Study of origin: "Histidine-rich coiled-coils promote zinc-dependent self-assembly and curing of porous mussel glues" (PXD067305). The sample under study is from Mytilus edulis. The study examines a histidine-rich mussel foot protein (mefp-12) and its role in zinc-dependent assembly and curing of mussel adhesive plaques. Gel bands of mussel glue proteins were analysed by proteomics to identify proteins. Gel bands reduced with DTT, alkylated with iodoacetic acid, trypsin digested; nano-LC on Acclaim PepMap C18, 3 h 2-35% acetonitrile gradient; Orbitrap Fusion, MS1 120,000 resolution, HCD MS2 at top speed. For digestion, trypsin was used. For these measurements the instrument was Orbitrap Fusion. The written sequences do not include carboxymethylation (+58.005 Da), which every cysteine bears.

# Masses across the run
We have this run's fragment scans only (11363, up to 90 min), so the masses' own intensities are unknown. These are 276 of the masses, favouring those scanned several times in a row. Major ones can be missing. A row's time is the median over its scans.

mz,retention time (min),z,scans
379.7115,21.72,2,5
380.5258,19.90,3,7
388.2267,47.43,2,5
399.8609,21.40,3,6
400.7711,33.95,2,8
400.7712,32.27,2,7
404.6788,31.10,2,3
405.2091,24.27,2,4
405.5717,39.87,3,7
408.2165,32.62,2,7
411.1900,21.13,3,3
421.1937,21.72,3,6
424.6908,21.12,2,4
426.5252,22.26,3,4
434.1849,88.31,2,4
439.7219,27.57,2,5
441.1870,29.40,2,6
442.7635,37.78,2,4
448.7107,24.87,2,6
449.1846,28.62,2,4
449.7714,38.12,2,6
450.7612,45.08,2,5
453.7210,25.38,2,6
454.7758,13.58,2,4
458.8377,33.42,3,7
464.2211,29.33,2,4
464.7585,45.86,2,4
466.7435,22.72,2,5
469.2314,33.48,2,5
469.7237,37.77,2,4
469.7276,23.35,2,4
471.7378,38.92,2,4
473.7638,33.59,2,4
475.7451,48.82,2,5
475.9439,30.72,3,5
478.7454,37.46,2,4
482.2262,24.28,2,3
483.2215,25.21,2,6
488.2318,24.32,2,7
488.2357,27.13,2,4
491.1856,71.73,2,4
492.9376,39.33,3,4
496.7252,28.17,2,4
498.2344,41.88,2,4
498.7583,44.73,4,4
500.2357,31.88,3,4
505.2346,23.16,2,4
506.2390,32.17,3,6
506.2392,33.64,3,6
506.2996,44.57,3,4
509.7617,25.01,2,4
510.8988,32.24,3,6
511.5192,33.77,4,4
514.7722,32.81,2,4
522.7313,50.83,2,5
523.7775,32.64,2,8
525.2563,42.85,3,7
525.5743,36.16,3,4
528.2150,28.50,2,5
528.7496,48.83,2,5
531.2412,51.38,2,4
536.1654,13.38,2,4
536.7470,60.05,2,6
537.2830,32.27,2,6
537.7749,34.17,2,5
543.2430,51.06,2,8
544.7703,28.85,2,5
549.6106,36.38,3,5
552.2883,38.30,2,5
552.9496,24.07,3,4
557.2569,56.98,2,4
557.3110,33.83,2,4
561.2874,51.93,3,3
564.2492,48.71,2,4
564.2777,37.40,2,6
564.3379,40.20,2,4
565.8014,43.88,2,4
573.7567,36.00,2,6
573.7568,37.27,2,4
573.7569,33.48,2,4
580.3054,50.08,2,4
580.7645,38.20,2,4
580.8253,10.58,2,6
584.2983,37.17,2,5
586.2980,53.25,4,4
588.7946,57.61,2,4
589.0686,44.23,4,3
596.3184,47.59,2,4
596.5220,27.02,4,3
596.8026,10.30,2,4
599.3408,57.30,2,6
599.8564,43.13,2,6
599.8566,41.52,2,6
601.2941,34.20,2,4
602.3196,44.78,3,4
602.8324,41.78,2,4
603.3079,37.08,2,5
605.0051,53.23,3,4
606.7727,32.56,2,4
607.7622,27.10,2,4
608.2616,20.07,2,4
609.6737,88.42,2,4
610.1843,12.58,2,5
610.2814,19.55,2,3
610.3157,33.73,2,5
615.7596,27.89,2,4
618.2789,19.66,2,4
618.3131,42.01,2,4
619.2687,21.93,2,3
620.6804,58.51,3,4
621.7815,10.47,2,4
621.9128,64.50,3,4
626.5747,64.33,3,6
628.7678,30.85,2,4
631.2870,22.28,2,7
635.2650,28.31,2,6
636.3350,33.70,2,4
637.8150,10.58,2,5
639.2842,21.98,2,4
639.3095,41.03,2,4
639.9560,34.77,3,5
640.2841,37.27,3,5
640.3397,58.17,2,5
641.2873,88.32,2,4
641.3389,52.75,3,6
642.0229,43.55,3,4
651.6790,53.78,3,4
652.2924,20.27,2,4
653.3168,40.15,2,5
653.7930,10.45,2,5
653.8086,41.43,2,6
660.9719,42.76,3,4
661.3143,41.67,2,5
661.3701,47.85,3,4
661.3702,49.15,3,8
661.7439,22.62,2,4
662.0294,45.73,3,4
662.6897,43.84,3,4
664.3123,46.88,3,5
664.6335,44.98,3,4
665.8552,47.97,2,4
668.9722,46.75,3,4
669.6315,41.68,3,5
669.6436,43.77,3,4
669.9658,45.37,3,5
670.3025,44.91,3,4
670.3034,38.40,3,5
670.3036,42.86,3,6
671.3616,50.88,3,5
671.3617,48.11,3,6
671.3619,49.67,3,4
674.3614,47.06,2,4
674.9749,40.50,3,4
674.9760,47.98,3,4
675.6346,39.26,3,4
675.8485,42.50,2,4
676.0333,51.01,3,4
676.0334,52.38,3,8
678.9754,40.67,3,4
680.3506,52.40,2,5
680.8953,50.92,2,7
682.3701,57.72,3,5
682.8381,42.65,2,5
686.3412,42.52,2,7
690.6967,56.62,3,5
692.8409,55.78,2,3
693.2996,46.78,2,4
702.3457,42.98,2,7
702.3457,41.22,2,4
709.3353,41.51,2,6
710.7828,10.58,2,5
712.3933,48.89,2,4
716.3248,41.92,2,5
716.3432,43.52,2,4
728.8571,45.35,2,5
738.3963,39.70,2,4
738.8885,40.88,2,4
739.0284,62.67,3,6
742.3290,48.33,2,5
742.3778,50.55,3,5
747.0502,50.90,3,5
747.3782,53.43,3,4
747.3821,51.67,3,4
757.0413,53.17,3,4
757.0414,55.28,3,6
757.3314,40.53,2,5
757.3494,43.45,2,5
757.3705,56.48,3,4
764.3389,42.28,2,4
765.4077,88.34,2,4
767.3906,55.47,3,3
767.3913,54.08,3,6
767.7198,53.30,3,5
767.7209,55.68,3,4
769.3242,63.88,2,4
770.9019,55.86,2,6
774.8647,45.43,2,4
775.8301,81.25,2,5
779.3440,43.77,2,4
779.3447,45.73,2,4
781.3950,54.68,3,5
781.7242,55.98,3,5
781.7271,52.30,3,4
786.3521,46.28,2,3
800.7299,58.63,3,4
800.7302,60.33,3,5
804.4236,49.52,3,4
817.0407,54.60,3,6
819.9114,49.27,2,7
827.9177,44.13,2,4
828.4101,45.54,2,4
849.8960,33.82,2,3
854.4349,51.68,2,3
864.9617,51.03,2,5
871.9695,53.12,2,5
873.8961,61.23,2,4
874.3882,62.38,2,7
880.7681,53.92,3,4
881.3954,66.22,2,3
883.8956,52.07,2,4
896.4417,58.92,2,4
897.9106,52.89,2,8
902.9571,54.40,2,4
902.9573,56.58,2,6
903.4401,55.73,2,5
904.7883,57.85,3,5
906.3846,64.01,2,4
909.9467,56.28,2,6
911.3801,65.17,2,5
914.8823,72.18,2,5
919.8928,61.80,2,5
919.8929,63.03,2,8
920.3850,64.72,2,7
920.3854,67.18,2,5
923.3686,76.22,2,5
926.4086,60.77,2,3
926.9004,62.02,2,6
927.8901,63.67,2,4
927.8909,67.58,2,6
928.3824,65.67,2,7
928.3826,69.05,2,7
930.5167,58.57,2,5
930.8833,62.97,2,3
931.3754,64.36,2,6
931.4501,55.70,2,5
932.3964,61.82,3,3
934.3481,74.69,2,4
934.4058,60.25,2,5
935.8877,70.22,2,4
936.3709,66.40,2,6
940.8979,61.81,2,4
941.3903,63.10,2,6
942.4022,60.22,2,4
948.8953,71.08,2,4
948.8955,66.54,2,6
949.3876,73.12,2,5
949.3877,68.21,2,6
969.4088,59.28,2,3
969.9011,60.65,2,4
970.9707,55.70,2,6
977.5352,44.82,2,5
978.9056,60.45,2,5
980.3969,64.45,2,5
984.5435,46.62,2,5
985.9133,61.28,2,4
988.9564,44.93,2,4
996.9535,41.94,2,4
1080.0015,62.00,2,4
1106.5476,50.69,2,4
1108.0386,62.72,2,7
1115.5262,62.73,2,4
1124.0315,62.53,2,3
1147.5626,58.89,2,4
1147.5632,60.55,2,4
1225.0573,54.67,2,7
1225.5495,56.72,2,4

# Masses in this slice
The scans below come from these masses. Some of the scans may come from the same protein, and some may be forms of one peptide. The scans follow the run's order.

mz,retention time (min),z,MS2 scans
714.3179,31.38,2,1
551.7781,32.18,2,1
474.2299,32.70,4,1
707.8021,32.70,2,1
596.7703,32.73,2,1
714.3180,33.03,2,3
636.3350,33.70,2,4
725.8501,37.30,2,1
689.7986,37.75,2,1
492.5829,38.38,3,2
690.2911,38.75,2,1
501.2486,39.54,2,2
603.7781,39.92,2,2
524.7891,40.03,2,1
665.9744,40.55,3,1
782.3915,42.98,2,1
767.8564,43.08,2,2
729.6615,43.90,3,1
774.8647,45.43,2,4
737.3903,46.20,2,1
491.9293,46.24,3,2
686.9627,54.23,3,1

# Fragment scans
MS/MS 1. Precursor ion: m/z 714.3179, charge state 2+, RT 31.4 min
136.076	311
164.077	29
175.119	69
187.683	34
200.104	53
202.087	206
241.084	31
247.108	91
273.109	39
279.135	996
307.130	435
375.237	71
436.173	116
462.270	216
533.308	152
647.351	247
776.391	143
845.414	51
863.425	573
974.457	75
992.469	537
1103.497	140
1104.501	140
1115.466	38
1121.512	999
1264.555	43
Best match: YE(me)EESENASSLR (0.90)
Fragment matches:
136.08 immonium Y
175.12 y1
273.11 int E(me)E
279.14 a2
307.13 b2
375.24 y3
436.17 b3
462.27 y4
533.31 y5
647.35 y6
776.39 y7
845.41 y8-H2O
863.43 y8
974.46 y9-H2O
992.47 y9
1103.50 y10-H2O
1104.50 y10-H2O 13C
1121.51 y10

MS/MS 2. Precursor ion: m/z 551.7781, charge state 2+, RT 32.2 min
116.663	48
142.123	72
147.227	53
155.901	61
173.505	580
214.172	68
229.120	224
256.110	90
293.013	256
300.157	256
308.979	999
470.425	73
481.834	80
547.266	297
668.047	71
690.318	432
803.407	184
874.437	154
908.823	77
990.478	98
Best match: IDALE(me)GSNNR (0.40)
Fragment matches:
229.12 b2
300.16 b3
547.27 y5
690.32 y6
803.41 y7
874.44 y8

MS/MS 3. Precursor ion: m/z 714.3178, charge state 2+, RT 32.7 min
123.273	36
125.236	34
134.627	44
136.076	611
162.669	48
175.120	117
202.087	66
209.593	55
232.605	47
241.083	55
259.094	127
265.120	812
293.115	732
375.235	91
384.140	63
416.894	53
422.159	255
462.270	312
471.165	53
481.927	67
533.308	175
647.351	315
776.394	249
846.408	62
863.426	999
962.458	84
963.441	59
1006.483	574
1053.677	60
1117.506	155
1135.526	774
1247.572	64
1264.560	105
Same precursor as scan 1. A modification may sit on another residue here, which would move the fragments between the two sites. Shared peaks include that scan's y1, y3, y4, y5, y6, y7 and y8.
Best match: YEEE(me)SENASSLR (0.90)
Fragment matches:
136.08 immonium Y
175.12 y1
241.08 int EE-H2O
259.09 int EE
265.12 a2
293.12 b2
375.24 y3
422.16 b3
462.27 y4
533.31 y5
647.35 y6
776.39 y7
846.41 y8-NH3
863.43 y8
1006.48 y9
1117.51 y10-H2O
1135.53 y10
1264.56 y11

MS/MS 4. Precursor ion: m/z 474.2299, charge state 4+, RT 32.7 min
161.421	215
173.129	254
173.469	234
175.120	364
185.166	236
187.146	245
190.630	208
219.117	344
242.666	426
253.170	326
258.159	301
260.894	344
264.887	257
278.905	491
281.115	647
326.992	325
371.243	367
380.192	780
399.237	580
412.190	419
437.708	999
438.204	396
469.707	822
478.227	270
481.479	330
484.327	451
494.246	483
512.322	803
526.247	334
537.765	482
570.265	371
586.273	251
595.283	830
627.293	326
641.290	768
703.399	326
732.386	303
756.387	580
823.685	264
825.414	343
Best match: IRELEDSLDSEREM(ox)R (0.99)
Fragment matches:
175.12 y1
253.17 b2-NH3
258.16 y2-CH4SO
371.24 a3
380.19 y6-CH4SO++
399.24 b3
412.19 y6++
437.71 y7-CH4SO++
469.71 y7++
484.33 a4
494.25 y8-CH4SO++
512.32 b4
526.25 y8++
756.39 b6
825.41 b7-H2O

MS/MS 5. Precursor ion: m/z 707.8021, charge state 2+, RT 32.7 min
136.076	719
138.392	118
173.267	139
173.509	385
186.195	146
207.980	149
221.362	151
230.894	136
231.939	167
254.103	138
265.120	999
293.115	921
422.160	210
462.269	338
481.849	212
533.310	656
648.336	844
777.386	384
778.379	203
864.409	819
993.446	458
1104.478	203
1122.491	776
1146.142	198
Compared with scan 3, this peptide measures about 13.03 Da lighter. The peaks in common include that scan's b2, b3, y4 and y5. Shifted by that mass: scan 3's y9 to 993.45, y10 to 1122.49.
Best match: YEEESEN(deam)ASSLR (0.99)
Fragment matches:
136.08 immonium Y
265.12 a2
293.12 b2
422.16 b3
462.27 y4
533.31 y5
648.34 y6
777.39 y7
864.41 y8
993.45 y9
1104.48 y10-H2O
1122.49 y10

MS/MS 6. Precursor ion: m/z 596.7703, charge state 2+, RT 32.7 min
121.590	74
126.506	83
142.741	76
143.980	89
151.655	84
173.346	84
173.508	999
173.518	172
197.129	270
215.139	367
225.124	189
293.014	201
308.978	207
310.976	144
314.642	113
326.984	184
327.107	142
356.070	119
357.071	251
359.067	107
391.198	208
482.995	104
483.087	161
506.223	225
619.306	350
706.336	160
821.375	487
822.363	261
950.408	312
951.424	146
Best match: ELEDSLDSER (0.99)
Fragment matches:
215.14 a2
225.12 b2-H2O
391.20 y3
506.22 y4
619.31 y5
706.34 y6
821.38 y7
950.41 y8

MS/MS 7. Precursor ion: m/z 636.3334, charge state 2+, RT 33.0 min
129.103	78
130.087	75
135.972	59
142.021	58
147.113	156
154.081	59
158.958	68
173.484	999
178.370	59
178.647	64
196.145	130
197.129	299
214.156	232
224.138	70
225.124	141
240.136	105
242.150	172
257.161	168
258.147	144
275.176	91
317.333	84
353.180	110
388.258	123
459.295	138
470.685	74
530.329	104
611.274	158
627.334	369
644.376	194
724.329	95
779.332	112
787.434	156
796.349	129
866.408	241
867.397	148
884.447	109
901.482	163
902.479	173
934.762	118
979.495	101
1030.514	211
Best match: QLENE(me)NAALQK (0.90)
Fragment matches:
129.10 y1-H2O
130.09 y1-NH3
147.11 y1
214.16 a2
224.14 b2-H2O
225.12 b2-NH3
242.15 b2
257.16 y2-H2O
258.15 y2-NH3
275.18 y2
353.18 b3-H2O
388.26 y3
459.30 y4
530.33 y5
611.27 b5-NH3
627.33 prec-H2O++
644.38 y6
724.33 b6-H2O
787.43 y7
796.35 b7-NH3
866.41 b8-H2O
867.40 b8-NH3
884.45 y8-NH3
901.48 y8
902.48 y8 13C
979.50 b9-H2O
1030.51 y9

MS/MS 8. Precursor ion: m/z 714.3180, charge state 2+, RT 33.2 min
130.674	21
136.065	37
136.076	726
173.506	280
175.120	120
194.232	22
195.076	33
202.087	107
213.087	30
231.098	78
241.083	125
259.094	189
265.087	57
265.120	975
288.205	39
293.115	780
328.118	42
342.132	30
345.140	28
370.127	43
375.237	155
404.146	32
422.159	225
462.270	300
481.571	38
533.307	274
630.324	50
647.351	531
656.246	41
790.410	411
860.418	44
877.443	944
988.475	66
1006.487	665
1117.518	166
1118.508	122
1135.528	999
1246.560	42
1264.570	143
Same precursor as scan 1, but 2 min later. A modification may sit on another residue here, which would move the fragments between the two sites. Recurring here: scan 1's y1, y3, y4, y5 and y6.
Best match: YEEESE(me)NASSLR (0.90)
Fragment matches:
136.08 immonium Y
175.12 y1
213.09 int SE(me)-H2O
231.10 int SE(me)
241.08 int EE-H2O
259.09 int EE
265.12 a2
288.21 y2
293.12 b2
345.14 int SE(me)N
375.24 y3
404.15 b3-H2O
422.16 b3
462.27 y4
533.31 y5
630.32 y6-NH3
647.35 y6
790.41 y7
860.42 y8-NH3
877.44 y8
988.48 y9-H2O
1006.49 y9
1117.52 y10-H2O
1118.51 y10-NH3
1135.53 y10
1246.56 y11-H2O
1264.57 y11

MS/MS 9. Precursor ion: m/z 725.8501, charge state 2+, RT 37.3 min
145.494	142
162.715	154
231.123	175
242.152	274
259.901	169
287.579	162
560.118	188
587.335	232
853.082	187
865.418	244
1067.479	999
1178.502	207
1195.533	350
Best match: AAIQSDYDNLNAR (0.90)
Fragment matches:
242.15 int IQ
587.34 y5
865.42 y7
1067.48 y9
1178.50 y10-NH3
1195.53 y10

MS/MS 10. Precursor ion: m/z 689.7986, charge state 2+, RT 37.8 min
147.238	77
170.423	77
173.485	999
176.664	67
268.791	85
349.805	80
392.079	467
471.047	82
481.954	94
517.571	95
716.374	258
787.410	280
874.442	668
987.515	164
Best match: CDDLSAENGQLR (0.90)
Fragment matches:
392.08 b3
716.37 y6
787.41 y7
874.44 y8

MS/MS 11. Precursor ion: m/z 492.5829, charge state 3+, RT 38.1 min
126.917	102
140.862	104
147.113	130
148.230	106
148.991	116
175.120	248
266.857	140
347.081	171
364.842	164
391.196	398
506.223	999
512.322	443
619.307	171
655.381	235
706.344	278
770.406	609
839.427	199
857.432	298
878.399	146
Against scan 6, this peptide measures about 283.20 Da heavier. Recurring here: scan 6's y3, y4, y5 and y6.
Best match: IRELE(me)DSLDSER (0.80); or IRE(me)LEDSLDSER (0.05)
Fragment matches (first sequence):
175.12 y1
391.20 y3
506.22 y4
512.32 b4
619.31 y5
655.38 b5
706.34 y6
770.41 b6
839.43 b7-H2O
857.43 b7

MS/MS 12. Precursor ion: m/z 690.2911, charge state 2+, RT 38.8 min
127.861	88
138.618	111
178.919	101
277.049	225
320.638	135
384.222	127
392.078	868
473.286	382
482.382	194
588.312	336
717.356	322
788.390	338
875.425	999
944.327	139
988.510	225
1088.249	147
Against scan 10, the neutral mass is about 0.99 Da heavier. The peaks in common include scan 10's b3. Shifted by that mass: that scan's y6 to 717.36, y7 to 788.39, y8 to 875.43.
Best match: CDDLSAEN(deam)GQLR (0.98)
Fragment matches:
277.05 b2
392.08 b3
473.29 y4
588.31 y5
717.36 y6
788.39 y7
875.43 y8
988.51 y9

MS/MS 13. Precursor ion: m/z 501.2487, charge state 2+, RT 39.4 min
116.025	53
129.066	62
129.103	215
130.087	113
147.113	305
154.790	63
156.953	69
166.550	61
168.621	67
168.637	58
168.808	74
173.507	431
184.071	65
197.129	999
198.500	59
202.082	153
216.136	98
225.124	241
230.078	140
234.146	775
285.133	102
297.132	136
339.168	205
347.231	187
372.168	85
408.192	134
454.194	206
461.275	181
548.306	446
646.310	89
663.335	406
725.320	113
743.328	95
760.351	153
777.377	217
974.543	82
Best match: (pyro)-QLNDSNLSK (0.99)
Fragment matches:
129.10 y1-H2O
130.09 y1-NH3
147.11 y1
184.07 int SN-H2O
197.13 a2
202.08 int SN
216.14 y2-H2O
225.12 b2
230.08 int ND
234.15 y2
339.17 b3
347.23 y3
454.19 b4
461.28 y4
548.31 y5
646.31 y6-NH3
663.34 y6
760.35 y7-NH3
777.38 y7

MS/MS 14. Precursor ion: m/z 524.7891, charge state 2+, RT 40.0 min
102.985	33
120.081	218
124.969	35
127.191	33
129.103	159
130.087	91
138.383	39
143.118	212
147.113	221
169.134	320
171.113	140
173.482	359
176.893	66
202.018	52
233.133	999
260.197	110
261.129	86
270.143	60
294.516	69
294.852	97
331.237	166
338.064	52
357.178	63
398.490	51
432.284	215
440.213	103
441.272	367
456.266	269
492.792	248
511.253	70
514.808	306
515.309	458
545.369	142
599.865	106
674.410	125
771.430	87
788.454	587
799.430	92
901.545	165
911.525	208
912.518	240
Best match: M(ox)INELTALK (0.99)
Fragment matches:
129.10 y1-H2O
130.09 y1-NH3
147.11 y1
233.13 a2
260.20 y2
261.13 b2
331.24 y3
357.18 int INE
432.28 y4
492.79 prec-CH4SO++
545.37 y5
674.41 y6
771.43 y7-NH3
788.45 y7
901.55 y8

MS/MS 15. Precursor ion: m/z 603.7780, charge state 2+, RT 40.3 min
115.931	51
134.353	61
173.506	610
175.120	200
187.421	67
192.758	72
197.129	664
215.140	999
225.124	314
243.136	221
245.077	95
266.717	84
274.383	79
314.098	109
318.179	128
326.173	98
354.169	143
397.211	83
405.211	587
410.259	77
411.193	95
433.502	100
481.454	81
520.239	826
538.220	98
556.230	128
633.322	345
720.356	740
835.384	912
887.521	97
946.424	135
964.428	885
Relative to scan 6, this peptide measures about 14.02 Da heavier. Moved by the same mass: scan 6's y3 to 405.21, y4 to 520.24, y5 to 633.32, y6 to 720.36, y7 to 835.38.
Best match: ELEDSLDSE(me)R (0.90)
Fragment matches:
175.12 y1
215.14 a2
225.12 b2-H2O
243.14 b2
245.08 int ED
318.18 y2
354.17 b3-H2O
405.21 y3
520.24 y4
556.23 b5-H2O
633.32 y5
720.36 y6
835.38 y7
946.42 y8-H2O
964.43 y8

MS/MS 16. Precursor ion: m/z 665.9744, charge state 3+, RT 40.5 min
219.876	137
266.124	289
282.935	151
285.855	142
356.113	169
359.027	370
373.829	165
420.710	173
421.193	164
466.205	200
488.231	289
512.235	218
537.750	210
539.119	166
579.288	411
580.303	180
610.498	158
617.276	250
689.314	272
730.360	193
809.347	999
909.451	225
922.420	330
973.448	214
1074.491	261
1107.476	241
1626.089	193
Best match: HQEALN(deam)DLTDQLEHM(ox)GK (0.95)
Fragment matches:
266.12 b2
420.71 y7-H2O++
421.19 y7-NH3++
466.21 b4
488.23 y4
512.24 b9++
537.75 y9++
579.29 b5
617.28 y5
730.36 y6
809.35 b7
909.45 y8-CH4SO
922.42 b8
973.45 y8
1074.49 y9

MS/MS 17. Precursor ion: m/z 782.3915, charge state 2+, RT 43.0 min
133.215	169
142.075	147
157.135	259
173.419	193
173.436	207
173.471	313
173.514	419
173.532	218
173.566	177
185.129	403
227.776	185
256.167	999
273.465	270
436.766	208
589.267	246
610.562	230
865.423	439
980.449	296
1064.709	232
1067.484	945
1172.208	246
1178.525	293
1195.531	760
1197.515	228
Relative to scan 9, the neutral mass is about 113.08 Da heavier. Recurring here: scan 9's y7, y9 and y10.
Best match: LAAIQSDYDNLNAR (0.90)
Fragment matches:
157.14 a2
185.13 b2
256.17 b3
589.27 y10-H2O++
865.42 y7
980.45 y8
1067.48 y9
1178.53 y10-NH3
1195.53 y10

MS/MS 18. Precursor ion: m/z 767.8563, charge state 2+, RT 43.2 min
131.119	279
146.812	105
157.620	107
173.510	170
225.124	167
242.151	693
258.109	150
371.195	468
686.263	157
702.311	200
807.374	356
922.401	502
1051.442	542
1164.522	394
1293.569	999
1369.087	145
Best match: IQELEDTCEQLR (0.90)
Fragment matches:
225.12 b2-NH3
242.15 b2
258.11 int QE
371.20 b3
702.31 y11-H2O++
807.37 y6
922.40 y7
1051.44 y8
1164.52 y9
1293.57 y10

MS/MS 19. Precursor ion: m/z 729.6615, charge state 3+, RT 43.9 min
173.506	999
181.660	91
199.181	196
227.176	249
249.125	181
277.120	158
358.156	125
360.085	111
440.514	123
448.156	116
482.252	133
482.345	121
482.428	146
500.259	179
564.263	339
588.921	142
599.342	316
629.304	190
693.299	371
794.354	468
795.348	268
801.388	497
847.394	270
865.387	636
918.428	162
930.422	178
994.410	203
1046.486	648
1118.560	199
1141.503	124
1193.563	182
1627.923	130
Best match: KDLELSCAQFEATEQNM(ox)R (0.99)
Fragment matches:
249.13 int FE-CO
277.12 int FE
500.26 y4-CH4SO
564.26 y4
599.34 b5
629.30 y5-CH4SO
693.30 y5
794.35 y6
801.39 y7-CH4SO
847.39 b7
865.39 y7
918.43 b8
994.41 y8
1046.49 b9
1141.50 y9
1193.56 b10

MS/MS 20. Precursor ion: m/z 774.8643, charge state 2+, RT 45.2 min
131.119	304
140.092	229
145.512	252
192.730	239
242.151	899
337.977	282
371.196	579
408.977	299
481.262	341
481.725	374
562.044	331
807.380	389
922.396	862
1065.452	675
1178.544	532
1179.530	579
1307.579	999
Best match: IQELE(me)DTCEQLR (0.40)
Fragment matches:
242.15 b2
371.20 b3
807.38 y6
922.40 y7
1065.45 y8
1178.54 y9
1307.58 y10

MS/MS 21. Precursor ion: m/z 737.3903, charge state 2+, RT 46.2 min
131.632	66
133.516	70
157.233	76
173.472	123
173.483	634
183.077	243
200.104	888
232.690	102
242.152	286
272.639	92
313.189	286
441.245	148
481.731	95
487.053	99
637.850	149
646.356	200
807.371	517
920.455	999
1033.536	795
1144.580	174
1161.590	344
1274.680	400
Best match: AQLQILCDDLKR (0.99)
Fragment matches:
183.08 b2-NH3
200.10 b2
242.15 int QL
313.19 b3
441.25 b4
637.85 y10++
646.36 y5
807.37 y6
920.46 y7
1033.54 y8
1144.58 y9-NH3
1161.59 y9
1274.68 y10

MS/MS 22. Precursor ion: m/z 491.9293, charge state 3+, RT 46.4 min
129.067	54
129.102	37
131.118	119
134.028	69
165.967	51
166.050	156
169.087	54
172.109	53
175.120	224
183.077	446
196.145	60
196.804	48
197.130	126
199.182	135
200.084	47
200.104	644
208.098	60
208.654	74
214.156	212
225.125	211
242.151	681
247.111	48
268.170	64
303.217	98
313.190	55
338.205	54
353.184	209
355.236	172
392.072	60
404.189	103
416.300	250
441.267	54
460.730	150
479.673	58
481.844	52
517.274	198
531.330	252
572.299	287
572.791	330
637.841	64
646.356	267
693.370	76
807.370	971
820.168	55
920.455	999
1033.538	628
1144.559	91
Same neutral mass as scan 21, at another charge and at about the same time. Recurring here: that scan's b2, b3, y5, y6, y7, y8 and y10++.
Best match: AQLQILCDDLKR (0.99)
Fragment matches:
172.11 a2
175.12 y1
183.08 b2-NH3
200.10 b2
208.65 y3++
214.16 int QL-CO
242.15 int QL
303.22 y2
313.19 b3
355.24 int LQI
404.19 y6++
416.30 y3
460.73 y7++
517.27 y8++
531.33 y4
572.30 y9-H2O++
572.79 y9-NH3++
637.84 y10++
646.36 y5
693.37 y11-NH3++
807.37 y6
920.46 y7
1033.54 y8

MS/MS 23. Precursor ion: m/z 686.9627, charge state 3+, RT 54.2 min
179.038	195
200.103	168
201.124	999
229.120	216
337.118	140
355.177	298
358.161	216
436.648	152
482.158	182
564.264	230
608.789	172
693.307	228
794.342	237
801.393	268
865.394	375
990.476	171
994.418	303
Compared with scan 19, this peptide measures about 128.10 Da lighter. The peaks in common include that scan's y4, y5, y6, y7 and y8.
Best match: DLELSCAQFEATEQNM(ox)R (0.90)
Fragment matches:
200.10 int AQ
201.12 a2
229.12 b2
358.16 b3
564.26 y4
693.31 y5
794.34 y6
801.39 y7-CH4SO
865.39 y7
994.42 y8

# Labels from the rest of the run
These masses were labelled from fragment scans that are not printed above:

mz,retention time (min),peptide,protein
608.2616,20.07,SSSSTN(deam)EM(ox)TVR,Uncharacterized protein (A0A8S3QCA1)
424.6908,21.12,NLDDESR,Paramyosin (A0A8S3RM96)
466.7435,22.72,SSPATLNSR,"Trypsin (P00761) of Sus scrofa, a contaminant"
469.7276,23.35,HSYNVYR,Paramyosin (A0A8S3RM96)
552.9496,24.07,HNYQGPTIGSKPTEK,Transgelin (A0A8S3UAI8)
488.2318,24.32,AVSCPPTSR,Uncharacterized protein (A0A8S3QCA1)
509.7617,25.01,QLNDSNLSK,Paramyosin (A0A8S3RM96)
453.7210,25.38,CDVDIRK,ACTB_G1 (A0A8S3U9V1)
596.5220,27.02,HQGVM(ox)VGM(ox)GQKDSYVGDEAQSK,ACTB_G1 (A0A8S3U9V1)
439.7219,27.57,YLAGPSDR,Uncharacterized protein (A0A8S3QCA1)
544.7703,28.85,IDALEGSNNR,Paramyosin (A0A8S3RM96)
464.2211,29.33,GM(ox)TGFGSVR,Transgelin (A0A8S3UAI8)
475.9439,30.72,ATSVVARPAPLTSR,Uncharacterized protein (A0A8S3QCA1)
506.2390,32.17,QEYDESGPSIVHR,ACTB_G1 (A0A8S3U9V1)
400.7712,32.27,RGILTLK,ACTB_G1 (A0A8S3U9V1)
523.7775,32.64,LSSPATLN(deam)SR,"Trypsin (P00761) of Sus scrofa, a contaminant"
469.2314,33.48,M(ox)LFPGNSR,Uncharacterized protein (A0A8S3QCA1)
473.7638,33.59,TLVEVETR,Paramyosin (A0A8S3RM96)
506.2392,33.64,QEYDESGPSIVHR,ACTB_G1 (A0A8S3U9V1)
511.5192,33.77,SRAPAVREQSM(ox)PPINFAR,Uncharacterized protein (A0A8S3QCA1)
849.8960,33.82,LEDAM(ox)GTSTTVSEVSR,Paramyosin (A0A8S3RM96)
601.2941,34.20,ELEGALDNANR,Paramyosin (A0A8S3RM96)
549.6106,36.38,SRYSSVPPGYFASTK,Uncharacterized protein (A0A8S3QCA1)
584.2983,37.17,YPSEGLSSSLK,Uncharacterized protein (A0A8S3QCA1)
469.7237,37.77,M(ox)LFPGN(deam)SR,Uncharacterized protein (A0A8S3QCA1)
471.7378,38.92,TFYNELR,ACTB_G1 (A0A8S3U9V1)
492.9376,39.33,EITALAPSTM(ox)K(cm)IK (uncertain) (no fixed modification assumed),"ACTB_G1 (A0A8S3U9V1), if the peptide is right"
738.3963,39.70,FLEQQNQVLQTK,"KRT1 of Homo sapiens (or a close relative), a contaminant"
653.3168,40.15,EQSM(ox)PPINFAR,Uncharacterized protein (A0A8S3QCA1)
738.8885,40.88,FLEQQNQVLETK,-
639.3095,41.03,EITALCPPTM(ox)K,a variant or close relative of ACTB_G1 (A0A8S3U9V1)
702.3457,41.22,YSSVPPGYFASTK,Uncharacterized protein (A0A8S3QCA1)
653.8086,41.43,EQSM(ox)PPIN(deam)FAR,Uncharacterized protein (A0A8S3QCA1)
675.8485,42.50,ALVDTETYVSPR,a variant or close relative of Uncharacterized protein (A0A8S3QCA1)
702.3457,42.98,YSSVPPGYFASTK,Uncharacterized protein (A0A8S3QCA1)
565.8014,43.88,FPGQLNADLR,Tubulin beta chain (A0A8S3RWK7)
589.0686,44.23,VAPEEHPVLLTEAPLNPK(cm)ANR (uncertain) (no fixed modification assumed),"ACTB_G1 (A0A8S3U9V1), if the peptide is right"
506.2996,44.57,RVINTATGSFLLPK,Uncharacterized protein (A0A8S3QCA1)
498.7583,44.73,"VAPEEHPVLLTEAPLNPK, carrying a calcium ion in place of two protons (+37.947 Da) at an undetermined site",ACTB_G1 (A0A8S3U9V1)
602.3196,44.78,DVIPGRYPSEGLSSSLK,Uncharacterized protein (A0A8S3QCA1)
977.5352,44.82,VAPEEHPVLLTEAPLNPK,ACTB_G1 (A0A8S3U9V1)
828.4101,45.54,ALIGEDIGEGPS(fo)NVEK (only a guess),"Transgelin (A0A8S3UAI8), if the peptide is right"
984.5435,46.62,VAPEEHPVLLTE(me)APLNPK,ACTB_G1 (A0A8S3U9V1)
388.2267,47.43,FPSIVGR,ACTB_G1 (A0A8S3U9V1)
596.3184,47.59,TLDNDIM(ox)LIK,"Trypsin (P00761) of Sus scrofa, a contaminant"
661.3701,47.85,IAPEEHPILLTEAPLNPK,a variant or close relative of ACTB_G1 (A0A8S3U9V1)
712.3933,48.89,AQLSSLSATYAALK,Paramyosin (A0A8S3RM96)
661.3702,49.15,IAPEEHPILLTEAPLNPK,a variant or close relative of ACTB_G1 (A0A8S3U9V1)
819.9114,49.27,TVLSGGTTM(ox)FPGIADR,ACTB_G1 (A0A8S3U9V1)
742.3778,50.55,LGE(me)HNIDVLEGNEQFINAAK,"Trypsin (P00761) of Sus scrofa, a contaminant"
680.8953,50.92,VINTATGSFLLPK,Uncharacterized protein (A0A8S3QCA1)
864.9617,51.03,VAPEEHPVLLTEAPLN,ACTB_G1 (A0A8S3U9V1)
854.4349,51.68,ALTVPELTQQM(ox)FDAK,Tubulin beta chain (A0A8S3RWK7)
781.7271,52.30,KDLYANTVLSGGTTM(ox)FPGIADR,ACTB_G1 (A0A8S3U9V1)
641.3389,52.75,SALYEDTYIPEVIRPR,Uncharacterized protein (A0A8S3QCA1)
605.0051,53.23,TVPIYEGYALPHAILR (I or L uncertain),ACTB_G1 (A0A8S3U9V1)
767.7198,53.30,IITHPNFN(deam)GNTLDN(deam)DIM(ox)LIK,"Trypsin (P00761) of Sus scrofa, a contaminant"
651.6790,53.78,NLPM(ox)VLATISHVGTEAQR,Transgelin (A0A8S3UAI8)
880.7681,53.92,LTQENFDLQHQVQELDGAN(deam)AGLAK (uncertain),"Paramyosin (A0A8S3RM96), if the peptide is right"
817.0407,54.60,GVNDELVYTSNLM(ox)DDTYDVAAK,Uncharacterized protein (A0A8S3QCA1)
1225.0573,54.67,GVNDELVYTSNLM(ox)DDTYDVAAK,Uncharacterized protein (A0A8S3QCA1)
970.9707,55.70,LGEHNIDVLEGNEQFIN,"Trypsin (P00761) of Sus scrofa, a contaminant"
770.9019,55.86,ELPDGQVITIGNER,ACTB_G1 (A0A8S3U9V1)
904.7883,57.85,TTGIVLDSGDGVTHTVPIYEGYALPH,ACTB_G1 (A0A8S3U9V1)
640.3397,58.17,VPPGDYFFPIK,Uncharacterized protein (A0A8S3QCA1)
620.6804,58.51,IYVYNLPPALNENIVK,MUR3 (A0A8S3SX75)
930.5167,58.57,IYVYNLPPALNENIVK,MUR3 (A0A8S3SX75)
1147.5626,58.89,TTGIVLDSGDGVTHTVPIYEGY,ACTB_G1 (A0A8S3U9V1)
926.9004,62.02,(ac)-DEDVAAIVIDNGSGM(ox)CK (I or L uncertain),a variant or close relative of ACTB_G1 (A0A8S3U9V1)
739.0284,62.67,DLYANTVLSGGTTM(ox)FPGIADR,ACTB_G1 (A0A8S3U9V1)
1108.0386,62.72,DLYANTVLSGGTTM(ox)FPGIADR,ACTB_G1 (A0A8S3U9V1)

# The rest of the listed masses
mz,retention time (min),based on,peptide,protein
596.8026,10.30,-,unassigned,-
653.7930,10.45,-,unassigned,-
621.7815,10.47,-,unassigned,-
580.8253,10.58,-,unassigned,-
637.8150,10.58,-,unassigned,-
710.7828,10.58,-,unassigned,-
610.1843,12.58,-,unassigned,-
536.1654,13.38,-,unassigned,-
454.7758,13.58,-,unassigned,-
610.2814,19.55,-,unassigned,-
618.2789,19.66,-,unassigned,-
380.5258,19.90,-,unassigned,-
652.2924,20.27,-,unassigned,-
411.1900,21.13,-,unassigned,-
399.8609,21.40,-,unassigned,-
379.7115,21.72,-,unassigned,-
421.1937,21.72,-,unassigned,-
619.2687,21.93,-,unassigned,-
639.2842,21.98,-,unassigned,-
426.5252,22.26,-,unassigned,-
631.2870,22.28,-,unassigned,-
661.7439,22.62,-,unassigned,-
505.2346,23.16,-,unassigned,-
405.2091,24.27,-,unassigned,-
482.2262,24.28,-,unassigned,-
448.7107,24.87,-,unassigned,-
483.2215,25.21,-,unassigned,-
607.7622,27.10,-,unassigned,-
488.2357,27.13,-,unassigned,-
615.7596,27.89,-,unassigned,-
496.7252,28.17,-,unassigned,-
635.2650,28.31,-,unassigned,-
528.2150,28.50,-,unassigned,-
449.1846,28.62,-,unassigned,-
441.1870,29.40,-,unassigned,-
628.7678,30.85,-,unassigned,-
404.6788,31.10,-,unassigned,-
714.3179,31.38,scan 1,YE(me)EESENASSLR,Paramyosin (A0A8S3RM96)
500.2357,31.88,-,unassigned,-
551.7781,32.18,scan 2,IDALE(me)GSNNR (only a guess),"Paramyosin (A0A8S3RM96), if the peptide is right"
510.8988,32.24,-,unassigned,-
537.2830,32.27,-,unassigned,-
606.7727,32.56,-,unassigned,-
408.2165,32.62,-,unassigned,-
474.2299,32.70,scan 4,IRELEDSLDSEREM(ox)R,Paramyosin (A0A8S3RM96)
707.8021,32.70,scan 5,YEEESEN(deam)ASSLR,Paramyosin (A0A8S3RM96)
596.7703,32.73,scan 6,ELEDSLDSER,Paramyosin (A0A8S3RM96)
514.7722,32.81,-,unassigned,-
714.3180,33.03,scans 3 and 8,YEEE(me)SENASSLR,Paramyosin (A0A8S3RM96)
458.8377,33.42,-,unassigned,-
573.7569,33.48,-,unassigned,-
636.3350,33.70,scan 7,QLENE(me)NAALQK,Paramyosin (A0A8S3RM96)
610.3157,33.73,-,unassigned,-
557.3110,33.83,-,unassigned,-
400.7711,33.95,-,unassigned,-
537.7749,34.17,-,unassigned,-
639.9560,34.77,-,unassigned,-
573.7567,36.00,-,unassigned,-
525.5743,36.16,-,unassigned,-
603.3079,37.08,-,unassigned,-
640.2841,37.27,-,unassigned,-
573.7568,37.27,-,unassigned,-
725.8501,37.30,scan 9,AAIQSDYDNLNAR,Paramyosin (A0A8S3RM96)
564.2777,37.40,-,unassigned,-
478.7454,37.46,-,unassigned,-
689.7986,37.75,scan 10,CDDLSAENGQLR,Paramyosin (A0A8S3RM96)
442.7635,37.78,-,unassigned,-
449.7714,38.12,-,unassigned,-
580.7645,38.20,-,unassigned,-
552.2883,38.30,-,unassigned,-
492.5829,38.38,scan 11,IRELE(me)DSLDSER (site uncertain),Paramyosin (A0A8S3RM96)
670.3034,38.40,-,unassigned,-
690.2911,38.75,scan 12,CDDLSAEN(deam)GQLR,Paramyosin (A0A8S3RM96)
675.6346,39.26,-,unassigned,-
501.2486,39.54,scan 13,(pyro)-QLNDSNLSK,Paramyosin (A0A8S3RM96)
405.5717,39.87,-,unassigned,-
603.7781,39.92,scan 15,ELEDSLDSE(me)R,Paramyosin (A0A8S3RM96)
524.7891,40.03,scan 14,M(ox)INELTALK,Paramyosin (A0A8S3RM96)
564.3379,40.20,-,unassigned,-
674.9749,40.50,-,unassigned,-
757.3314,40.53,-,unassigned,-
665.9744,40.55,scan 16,HQEALN(deam)DLTDQLEHM(ox)GK,Paramyosin (A0A8S3RM96)
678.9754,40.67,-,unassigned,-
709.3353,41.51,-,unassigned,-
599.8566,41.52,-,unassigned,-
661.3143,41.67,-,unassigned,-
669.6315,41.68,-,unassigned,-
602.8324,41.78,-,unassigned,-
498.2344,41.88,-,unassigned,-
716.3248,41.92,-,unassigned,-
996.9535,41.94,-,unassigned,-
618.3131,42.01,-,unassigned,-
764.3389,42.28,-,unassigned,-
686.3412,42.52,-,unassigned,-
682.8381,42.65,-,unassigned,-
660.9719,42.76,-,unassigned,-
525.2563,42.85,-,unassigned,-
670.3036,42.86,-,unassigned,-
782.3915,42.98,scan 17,LAAIQSDYDNLNAR,Paramyosin (A0A8S3RM96)
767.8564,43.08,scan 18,IQELEDTCEQLR,Paramyosin (A0A8S3RM96)
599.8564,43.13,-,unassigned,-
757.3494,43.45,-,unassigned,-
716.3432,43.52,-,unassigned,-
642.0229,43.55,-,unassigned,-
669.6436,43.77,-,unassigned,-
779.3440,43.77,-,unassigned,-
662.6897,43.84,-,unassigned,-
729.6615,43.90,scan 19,KDLELSCAQFEATEQNM(ox)R,Paramyosin (A0A8S3RM96)
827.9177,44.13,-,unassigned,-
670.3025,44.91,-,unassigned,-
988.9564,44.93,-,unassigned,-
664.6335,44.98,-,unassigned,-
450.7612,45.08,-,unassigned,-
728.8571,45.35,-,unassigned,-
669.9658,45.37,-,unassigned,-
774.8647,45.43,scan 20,IQELE(me)DTCEQLR (only a guess),"Paramyosin (A0A8S3RM96), if the peptide is right"
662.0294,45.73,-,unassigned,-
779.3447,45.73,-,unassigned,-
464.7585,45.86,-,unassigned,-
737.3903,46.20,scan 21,AQLQILCDDLKR,Paramyosin (A0A8S3RM96)
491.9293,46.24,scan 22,AQLQILCDDLKR,Paramyosin (A0A8S3RM96)
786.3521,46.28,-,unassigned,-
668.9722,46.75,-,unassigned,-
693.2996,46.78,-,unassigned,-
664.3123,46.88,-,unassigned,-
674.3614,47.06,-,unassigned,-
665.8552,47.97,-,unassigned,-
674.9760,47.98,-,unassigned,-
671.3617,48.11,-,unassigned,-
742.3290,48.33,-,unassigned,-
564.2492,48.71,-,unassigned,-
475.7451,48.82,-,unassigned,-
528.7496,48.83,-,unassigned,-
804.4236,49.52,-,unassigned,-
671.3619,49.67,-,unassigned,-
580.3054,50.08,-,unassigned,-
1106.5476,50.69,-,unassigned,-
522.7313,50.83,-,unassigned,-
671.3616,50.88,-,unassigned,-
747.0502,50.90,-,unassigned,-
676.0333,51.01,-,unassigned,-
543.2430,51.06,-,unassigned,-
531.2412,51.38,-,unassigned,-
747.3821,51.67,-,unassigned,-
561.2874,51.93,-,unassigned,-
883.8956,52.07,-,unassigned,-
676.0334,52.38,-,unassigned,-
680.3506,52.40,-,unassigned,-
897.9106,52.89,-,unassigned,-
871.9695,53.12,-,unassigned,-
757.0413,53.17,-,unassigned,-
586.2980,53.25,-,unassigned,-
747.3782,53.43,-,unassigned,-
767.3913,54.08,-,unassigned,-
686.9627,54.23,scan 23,DLELSCAQFEATEQNM(ox)R,Paramyosin (A0A8S3RM96)
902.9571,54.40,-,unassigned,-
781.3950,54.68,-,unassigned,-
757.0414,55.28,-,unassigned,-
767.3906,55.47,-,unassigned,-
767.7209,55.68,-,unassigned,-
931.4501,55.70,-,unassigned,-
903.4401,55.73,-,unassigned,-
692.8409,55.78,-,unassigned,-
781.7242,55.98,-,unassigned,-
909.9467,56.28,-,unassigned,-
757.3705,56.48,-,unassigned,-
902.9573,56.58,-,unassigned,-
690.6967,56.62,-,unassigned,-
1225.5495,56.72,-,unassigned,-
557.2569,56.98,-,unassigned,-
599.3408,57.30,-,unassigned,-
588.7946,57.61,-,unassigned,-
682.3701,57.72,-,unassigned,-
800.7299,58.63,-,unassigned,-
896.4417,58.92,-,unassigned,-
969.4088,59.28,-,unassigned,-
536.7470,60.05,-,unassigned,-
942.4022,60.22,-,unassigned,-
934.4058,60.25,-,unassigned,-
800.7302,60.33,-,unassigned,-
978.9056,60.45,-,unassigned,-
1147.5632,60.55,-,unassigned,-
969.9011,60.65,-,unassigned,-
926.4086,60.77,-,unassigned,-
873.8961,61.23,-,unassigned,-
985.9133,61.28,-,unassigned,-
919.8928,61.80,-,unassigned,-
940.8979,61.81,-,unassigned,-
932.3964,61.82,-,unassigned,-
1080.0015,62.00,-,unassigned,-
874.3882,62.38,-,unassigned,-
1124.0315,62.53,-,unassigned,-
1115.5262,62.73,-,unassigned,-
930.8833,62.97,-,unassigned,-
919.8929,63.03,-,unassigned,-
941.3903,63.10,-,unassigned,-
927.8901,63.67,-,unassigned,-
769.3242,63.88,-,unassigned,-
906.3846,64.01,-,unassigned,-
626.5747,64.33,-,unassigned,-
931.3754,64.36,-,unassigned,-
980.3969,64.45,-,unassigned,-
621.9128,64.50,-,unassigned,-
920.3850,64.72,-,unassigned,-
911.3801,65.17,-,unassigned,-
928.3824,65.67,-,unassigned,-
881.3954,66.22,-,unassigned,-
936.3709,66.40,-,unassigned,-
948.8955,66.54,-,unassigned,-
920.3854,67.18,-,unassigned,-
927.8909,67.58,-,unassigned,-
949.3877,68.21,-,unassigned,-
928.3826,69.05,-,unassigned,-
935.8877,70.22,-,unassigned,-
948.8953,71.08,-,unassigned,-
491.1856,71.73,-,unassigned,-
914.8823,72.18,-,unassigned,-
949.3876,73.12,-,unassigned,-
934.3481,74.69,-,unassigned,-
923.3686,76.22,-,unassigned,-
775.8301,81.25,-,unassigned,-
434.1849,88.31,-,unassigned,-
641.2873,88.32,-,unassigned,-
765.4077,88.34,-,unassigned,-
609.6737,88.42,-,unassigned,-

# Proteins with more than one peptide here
- Scans 1, 3, 4, 5, 6, 7, 8, 9, 10, 11, 12, 13, 14, 15, 16, 17, 18, 19, 21, 22 and 23: 15 peptides of Paramyosin (MEDL_24660, A0A8S3RM96). These scans cover residues 41-55, 102-119, 122-138, 195-203, 232-243, 259-284, 323-334, 374-384, 386-397 and 448-456 of its 869 residues. Scans 2 and 20 may belong here too.